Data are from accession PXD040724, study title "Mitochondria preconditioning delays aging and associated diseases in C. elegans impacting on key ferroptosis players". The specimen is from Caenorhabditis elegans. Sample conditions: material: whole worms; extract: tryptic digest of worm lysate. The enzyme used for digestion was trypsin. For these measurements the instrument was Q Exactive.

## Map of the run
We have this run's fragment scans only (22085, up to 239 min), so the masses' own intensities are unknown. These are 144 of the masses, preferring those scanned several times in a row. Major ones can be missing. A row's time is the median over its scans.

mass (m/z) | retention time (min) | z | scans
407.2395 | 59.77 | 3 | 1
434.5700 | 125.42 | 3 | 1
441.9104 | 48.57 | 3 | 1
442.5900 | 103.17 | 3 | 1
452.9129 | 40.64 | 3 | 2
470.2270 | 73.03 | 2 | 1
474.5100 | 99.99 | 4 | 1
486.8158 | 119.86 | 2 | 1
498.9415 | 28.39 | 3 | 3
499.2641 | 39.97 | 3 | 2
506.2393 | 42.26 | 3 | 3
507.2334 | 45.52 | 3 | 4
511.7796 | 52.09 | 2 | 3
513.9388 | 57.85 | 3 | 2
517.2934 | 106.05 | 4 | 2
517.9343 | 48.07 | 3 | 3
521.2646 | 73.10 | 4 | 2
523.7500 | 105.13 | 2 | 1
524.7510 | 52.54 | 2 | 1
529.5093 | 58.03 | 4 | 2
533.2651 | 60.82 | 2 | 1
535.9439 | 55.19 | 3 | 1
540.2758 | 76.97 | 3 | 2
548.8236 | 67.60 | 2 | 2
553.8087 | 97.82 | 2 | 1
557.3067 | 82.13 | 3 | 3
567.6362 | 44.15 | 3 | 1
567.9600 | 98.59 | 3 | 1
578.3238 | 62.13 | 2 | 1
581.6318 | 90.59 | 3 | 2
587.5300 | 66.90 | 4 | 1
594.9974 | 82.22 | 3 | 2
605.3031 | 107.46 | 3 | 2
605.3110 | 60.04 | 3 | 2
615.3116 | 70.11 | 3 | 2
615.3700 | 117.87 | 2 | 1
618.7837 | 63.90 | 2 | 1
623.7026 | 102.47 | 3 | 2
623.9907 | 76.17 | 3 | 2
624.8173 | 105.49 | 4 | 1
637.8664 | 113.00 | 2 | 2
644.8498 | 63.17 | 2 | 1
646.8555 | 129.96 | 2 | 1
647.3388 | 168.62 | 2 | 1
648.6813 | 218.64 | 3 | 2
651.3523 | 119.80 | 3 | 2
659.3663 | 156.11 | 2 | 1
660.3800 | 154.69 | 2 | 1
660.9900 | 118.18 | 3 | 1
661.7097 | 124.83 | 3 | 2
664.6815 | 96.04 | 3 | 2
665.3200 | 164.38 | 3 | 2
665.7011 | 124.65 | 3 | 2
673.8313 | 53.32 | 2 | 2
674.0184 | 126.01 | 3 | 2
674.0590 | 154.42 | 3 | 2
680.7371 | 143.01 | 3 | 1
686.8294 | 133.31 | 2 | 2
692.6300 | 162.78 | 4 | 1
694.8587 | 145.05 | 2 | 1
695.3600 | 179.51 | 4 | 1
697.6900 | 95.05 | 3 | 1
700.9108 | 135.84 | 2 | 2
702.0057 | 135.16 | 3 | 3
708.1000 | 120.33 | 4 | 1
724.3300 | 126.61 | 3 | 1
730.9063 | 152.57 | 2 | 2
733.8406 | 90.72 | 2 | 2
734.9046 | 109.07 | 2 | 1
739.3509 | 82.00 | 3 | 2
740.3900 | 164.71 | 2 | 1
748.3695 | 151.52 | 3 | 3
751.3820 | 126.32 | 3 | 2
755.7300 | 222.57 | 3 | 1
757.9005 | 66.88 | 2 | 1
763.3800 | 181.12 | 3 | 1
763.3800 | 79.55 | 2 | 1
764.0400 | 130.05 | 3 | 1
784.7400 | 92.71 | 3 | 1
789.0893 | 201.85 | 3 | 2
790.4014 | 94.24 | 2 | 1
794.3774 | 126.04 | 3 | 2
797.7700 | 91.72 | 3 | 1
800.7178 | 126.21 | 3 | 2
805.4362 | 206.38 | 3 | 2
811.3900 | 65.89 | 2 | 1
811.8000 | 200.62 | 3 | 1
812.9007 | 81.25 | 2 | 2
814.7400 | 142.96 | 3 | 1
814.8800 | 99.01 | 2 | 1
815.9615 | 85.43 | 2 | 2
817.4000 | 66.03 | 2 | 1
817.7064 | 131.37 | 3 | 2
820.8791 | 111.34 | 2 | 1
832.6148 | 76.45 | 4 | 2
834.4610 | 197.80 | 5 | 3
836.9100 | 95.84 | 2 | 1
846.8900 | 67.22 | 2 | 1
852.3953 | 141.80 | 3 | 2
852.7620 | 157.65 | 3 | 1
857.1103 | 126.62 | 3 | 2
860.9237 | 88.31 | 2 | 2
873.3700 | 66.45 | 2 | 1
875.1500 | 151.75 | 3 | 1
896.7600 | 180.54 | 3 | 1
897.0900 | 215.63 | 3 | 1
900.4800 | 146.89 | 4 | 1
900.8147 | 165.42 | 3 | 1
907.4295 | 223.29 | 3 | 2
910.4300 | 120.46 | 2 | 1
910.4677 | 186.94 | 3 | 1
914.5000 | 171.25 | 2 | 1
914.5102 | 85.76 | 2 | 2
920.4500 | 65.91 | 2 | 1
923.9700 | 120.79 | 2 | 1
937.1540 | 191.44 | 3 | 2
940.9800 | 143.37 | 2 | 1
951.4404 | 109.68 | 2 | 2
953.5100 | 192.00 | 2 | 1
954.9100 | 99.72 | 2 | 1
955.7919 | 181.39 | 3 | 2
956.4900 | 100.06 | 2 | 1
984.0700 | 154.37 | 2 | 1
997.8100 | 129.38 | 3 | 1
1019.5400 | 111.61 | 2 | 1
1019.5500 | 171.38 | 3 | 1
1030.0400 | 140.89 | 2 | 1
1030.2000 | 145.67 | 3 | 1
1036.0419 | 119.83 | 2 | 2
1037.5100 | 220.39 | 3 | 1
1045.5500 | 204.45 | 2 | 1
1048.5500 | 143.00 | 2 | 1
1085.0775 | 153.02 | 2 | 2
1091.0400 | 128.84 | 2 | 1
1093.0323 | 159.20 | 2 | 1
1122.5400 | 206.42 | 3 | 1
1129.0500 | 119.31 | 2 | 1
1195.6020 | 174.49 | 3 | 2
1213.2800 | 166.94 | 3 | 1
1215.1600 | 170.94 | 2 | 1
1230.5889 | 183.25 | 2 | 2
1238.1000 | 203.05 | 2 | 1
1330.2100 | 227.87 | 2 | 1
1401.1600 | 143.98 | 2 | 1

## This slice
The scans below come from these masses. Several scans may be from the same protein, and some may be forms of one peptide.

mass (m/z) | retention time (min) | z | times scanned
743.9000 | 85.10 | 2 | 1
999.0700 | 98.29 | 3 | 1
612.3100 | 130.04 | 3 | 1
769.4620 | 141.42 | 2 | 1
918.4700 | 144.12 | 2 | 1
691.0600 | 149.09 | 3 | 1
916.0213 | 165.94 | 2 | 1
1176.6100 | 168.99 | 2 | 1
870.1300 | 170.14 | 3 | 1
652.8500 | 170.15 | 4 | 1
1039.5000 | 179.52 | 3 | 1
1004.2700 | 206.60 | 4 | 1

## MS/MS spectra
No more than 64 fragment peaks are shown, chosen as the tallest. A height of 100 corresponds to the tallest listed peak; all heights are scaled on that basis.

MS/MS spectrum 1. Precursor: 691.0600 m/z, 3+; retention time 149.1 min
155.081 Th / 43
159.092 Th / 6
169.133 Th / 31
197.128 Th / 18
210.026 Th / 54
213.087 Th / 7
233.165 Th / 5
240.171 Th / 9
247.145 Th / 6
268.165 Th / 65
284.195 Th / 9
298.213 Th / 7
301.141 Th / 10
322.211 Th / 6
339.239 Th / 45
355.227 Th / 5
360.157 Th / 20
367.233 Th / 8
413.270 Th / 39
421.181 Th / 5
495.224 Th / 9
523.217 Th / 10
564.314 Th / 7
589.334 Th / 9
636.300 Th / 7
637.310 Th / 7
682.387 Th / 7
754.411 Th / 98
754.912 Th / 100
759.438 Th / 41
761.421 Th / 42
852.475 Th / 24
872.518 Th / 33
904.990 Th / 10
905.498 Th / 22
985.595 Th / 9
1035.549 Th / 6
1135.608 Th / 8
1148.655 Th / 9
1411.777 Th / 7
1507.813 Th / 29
Peak assignments:
754.912: y14++ iso1
754.411: y14++
268.165: b3
339.239: a4
155.081: b2
759.438: y8
872.518: y9
169.133: internal-VP-CO
1507.813: y14
852.475: y16++
360.157: internal-PDF
197.128: internal-VP
523.217: internal-PDFY
240.171: a3
985.595: y10
589.334: y6
284.195: internal-IIG
1148.655: y11
367.233: b4
213.087: internal-PD
636.300: internal-PDFYI
Peptide candidates:
1) GPLVPVPDFYIIGLAGKGEK selected as M+1 (prob. 0.90)

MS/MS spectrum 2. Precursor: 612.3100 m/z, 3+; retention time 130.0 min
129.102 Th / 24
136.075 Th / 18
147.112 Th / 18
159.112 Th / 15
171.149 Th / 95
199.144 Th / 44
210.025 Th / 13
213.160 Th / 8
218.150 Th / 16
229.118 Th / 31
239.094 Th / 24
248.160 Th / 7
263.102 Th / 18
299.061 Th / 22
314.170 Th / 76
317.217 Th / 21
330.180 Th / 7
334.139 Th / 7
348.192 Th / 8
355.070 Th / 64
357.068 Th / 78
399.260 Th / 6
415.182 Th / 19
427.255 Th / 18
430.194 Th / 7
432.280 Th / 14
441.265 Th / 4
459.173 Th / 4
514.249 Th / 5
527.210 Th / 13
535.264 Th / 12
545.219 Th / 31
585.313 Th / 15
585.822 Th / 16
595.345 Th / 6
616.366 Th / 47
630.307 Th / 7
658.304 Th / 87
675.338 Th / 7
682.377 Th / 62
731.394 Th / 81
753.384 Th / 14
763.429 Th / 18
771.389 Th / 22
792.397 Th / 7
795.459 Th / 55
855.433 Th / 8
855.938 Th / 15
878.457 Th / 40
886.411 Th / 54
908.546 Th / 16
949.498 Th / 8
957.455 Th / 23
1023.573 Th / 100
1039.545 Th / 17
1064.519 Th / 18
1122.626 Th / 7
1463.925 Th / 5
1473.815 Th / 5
Peak assignments:
658.304: b6
731.394: y7
886.411: b8
616.366: y6
878.457: y8
545.219: b5
129.102: y1-H2O
957.455: b9
771.389: b7
317.217: y3
415.182: internal-DAEV
147.112: y1
1064.519: y10
218.150: y2
159.112: y3++
753.384: b7-H2O
527.210: b5-H2O
949.498: y9
630.307: a6
334.139: internal-DAF
430.194: b4
399.260: y4-NH3
459.173: internal-DDDI
Peptide candidates:
1) KADDDILDAFDAEVVAK (prob. 0.99)
Likely co-fragmented peptide: VVDLISYIATK (2+), giving b2 199.144, y2 248.160, b3 314.170, b4 427.255, y4 432.280, y5 595.345, y6 682.377, y7 795.459, y8 908.546, y9 1023.573

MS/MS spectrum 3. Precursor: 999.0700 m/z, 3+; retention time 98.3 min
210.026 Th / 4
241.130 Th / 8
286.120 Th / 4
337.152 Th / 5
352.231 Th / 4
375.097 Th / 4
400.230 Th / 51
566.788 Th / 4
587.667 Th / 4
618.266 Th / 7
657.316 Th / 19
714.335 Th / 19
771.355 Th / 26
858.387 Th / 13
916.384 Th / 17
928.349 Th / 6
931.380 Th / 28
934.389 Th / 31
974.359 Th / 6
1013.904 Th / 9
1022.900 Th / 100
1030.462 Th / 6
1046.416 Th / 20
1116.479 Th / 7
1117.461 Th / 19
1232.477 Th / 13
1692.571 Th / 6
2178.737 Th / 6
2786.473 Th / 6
Peak assignments:
1022.900: y21++
400.230: y4
931.380: y9
771.355: y8
1046.416: y10
714.335: y7
657.316: y6
1117.461: y11
1232.477: y12
1013.904: y21-H2O++
286.120: internal-PGM
Peptide candidates:
1) GAGM[Oxidation]PGMFGGAPPSAGGGC[Carbamidomethyl]EDADC[Carbamidomethyl]GGPC[Carbamidomethyl]PGAR selected as M+1 (prob. 0.90)

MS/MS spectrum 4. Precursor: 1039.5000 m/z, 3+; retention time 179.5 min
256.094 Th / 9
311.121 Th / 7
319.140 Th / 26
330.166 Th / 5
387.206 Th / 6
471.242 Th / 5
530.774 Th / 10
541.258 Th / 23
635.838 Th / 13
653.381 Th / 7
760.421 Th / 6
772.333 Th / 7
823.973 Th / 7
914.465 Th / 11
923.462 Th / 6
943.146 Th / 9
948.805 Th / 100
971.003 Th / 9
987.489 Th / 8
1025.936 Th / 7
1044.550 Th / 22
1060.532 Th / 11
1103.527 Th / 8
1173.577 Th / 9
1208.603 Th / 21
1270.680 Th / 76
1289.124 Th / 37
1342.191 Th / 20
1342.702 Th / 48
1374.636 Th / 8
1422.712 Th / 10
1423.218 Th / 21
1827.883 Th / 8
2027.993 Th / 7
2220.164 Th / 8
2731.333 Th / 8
Peak assignments:
1270.680: y10
541.258: b6
1044.550: y17++
1208.603: y20++
635.838: y10++
1060.532: y8
914.465: y15++
530.774: y8++
256.094: b3-H2O
971.003: y16++
772.333: b8
760.421: y6
330.166: internal-LSE
Peptide candidates:
1) GTDPGLC[Carbamidomethyl]AQEFLSENNLPIHYLEEITR (prob. 0.90)

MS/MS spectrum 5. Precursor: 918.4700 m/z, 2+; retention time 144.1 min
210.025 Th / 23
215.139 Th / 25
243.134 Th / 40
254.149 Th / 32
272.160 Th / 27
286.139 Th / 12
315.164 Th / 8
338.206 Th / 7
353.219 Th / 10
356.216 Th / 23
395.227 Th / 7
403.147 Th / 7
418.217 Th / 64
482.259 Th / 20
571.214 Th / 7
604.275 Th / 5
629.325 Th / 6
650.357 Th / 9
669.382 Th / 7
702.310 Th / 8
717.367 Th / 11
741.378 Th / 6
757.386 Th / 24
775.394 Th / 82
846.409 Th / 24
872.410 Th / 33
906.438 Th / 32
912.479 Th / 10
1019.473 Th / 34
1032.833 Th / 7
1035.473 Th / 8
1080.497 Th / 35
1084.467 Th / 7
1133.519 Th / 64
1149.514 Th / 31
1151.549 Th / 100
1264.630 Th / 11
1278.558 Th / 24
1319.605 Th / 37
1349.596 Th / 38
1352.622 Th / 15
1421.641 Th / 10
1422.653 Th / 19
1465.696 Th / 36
Peak assignments:
1151.549: y10
1133.519: y10-H2O
418.217: y3
243.134: internal-EL
1465.696: y13
1080.497: y9
254.149: b3-H2O
272.160: b3
215.139: internal-IT
846.409: y7
1264.630: y11
717.367: y6
353.219: b4-H2O
315.164: internal-TVN
604.275: y5
Peptide candidates:
1) GITVNSIAYAELADGWR (prob. 0.99)
Likely co-fragmented peptide: LDGETWNFDQFSTFK (2+), giving b3 286.139, y3 395.227, y4 482.259, y5 629.325, b6 702.310, y6 757.386, y7 872.410, y10 1319.605

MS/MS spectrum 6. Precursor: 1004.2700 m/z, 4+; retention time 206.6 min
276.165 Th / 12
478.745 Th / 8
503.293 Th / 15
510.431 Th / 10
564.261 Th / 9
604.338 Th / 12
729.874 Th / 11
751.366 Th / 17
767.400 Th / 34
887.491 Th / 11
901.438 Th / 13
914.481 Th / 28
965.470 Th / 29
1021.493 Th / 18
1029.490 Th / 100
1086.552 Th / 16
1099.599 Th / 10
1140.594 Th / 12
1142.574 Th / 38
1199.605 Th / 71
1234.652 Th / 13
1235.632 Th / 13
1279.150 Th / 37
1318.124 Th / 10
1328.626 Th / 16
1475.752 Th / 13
Peak assignments:
1029.490: y17++
1142.574: y19++
965.470: y16++
914.481: y23+++
901.438: y15++
1234.652: y21++
1140.594: b12-H2O
Peptide candidates:
1) TVLQMSAATALANWSLALLQQSEQC[Carbamidomethyl]EQLGPKEDLLR selected as M+1 (prob. 0.55)

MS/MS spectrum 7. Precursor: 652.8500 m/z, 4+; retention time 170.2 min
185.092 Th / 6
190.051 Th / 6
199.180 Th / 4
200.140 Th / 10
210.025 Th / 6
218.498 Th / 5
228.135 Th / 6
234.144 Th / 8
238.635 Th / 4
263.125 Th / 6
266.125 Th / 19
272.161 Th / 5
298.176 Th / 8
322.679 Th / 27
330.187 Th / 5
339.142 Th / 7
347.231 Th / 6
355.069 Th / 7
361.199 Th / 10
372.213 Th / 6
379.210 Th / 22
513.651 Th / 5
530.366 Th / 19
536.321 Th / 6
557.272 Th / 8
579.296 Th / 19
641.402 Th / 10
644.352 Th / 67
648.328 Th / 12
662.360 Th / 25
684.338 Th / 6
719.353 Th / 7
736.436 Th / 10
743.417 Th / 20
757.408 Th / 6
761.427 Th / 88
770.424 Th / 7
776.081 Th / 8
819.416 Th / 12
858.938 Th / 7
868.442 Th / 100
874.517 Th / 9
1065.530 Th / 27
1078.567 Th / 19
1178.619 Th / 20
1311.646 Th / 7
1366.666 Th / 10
Peak assignments:
761.427: b7
644.352: b6-H2O
1065.530: y9
322.679: b6-H2O++
662.360: b6
379.210: b3
1178.619: y10
743.417: b7-H2O
266.125: b2
819.416: y15++
1366.666: y12
361.199: y6++
874.517: b8
557.272: internal-PSLAGM
298.176: internal-IPS
234.144: y2
858.938: y16-H2O++
719.353: y13++
372.213: b7-H2O++
347.231: y3
185.092: internal-PS
272.161: internal-SLA
238.635: b4++
Peptide candidates:
1) HQLPVSVIPSLAGMISQEMDKLSK (prob. 0.99)

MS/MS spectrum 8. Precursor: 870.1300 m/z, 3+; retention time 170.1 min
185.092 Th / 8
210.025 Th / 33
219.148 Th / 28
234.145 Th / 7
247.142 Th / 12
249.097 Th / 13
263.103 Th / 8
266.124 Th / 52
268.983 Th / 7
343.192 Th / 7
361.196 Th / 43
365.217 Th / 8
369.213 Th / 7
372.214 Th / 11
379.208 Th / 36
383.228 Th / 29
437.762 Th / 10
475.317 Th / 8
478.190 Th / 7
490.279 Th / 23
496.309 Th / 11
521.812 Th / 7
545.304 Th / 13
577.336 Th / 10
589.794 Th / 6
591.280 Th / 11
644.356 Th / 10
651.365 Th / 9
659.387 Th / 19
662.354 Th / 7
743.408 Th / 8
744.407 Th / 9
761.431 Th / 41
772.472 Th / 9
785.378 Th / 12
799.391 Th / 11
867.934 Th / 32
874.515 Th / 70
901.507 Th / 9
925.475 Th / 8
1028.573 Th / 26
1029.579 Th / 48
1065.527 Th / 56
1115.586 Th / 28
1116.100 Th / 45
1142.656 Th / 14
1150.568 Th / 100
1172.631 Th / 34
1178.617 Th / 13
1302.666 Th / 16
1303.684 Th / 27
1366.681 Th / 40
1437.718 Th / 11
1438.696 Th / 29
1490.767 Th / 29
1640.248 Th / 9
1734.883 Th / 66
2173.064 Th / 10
Same neutral mass as scan 7, in a different charge state and at about the same time. Shared peaks include scan 7's b6, b7, b8, y2, y6++, y9, y10 and y12.
Peak assignments:
874.515: b8
1734.883: y16
1065.527: y9
266.124: b2
361.196: y6++
761.431: b7
1366.681: y12
379.208: b3
867.934: y16++
383.228: internal-PVSV
1115.586: y21++
1178.617: y10
249.097: b2-NH3
372.214: b7-H2O++
1437.718: y13
577.336: b11-H2O++
644.356: b6-H2O
437.762: b8++
744.407: b7-NH3
743.408: b7-H2O
475.317: y4
185.092: internal-PS
662.354: b6
369.213: internal-PSLA
234.145: y2
Peptide candidates:
1) HQLPVSVIPSLAGMISQEMDKLSK (prob. 0.99)

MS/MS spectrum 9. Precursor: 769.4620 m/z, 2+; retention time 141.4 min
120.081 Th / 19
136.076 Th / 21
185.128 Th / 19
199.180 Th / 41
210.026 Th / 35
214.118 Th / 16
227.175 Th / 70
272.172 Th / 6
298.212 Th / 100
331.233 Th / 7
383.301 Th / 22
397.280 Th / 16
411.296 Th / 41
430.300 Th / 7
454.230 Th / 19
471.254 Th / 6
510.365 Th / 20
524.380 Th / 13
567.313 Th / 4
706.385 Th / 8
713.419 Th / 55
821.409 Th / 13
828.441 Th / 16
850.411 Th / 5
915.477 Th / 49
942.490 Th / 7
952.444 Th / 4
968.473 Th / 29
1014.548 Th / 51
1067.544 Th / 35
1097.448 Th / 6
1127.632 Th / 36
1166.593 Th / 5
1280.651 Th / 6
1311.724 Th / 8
Peak assignments:
298.212: b3
227.175: b2
713.419: y7
1014.548: y10
915.477: y9
411.296: b4
199.180: a2
1127.632: y11
383.301: a4
454.230: internal-PADVA
185.128: internal-IA
397.280: internal-AILV
828.441: y8
524.380: b5
430.300: y4
331.233: y3
567.313: internal-PADVAL
Peptide candidates:
1) LIAILVSDPADVALK (prob. 0.99)

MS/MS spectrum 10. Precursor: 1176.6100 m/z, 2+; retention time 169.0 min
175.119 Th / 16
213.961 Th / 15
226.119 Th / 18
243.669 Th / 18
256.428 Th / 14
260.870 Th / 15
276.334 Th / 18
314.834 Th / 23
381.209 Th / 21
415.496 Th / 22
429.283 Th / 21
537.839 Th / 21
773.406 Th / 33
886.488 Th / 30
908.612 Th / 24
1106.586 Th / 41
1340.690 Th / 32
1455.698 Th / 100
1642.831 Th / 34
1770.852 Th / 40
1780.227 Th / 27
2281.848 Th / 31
Peak assignments:
1455.698: y13
1106.586: y10
1770.852: y16
773.406: y7
1340.690: y12
886.488: y8
175.119: y1
Peptide candidates:
1) AILNGIESVDSFGYLGEDAIIR (prob. 0.90)

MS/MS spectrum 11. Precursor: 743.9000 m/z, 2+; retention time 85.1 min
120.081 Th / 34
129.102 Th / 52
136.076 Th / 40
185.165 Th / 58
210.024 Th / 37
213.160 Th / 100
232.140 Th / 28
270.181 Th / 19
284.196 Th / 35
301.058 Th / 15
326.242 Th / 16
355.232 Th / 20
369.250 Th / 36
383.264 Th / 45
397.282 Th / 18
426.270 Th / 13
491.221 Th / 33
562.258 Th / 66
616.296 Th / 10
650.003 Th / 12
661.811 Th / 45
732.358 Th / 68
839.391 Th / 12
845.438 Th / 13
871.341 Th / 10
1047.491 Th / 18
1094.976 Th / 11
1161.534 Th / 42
Peak assignments:
213.160: b2
732.358: y8
562.258: y6
185.165: a2
1161.534: y12
284.196: internal-IAV
491.221: y5
232.140: y2
355.232: internal-IAVA
1047.491: y11
326.242: b3
845.438: y9
Peptide candidates:
1) VLLNSDIAVAGSDGR (prob. 0.99)

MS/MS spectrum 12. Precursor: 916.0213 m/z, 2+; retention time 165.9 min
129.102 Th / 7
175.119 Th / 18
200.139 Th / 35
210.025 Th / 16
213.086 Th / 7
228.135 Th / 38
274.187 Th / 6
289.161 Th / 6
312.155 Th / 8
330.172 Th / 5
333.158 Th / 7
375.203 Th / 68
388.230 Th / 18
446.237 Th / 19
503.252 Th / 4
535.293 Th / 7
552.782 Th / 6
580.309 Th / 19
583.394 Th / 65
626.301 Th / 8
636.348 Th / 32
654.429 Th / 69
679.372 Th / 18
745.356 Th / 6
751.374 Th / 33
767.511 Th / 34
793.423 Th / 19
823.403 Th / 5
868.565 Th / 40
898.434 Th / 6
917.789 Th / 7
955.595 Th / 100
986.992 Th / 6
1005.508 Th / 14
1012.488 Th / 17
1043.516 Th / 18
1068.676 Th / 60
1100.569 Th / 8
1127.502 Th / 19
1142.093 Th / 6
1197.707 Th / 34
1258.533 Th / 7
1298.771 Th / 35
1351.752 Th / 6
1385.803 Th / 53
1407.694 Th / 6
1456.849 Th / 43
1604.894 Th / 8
Peak assignments:
955.595: y9
654.429: y6
375.203: b3
583.394: y5
1068.676: y10
1385.803: y13
1456.849: y14
868.565: y8
228.135: b2
1298.771: y12
200.139: a2
1197.707: y11
767.511: y7
446.237: b4
175.119: y1
745.356: b7-H2O
274.187: y2
Peptide candidates:
1) NLFASTELSTLAPLVVR (prob. 0.99)

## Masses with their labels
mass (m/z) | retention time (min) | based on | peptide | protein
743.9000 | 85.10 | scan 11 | VLLNSDIAVAGSDGR | ufd-3
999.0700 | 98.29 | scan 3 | GAGM[Oxidation]PGMFGGAPPSAGGGC[Carbamidomethyl]EDADC[Carbamidomethyl]GGPC[Carbamidomethyl]PGAR selected as M+1 | hip-1
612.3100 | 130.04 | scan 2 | KADDDILDAFDAEVVAK | ufd-3
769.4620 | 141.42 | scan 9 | LIAILVSDPADVALK | ufd-3
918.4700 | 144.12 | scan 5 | GITVNSIAYAELADGWR | ufd-3
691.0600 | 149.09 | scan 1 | GPLVPVPDFYIIGLAGKGEK selected as M+1 | ufd-3
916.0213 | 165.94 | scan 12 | NLFASTELSTLAPLVVR | ufd-3
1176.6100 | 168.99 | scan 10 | AILNGIESVDSFGYLGEDAIIR | ufd-3
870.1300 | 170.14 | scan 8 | HQLPVSVIPSLAGMISQEMDKLSK | ufd-3
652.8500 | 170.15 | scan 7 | HQLPVSVIPSLAGMISQEMDKLSK | ufd-3
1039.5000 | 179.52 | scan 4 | GTDPGLC[Carbamidomethyl]AQEFLSENNLPIHYLEEITR | ufd-3
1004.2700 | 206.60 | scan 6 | TVLQMSAATALANWSLALLQQSEQC[Carbamidomethyl]EQLGPKEDLLR selected as M+1 (uncertain) | ufd-3, if the peptide is right

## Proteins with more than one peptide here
- Scans 1, 2, 4, 5, 7, 8, 9, 10, 11 and 12: 9 peptides of Ubiquitin fusion degradation protein 3 homolog (ufd-3, G5EES6). These scans cover residues 73-89, 303-317, 328-344, 380-406, 469-492, 585-604, 694-708, 726-742 and 785-806 of its 860 residues. Scan 6 may belong here too.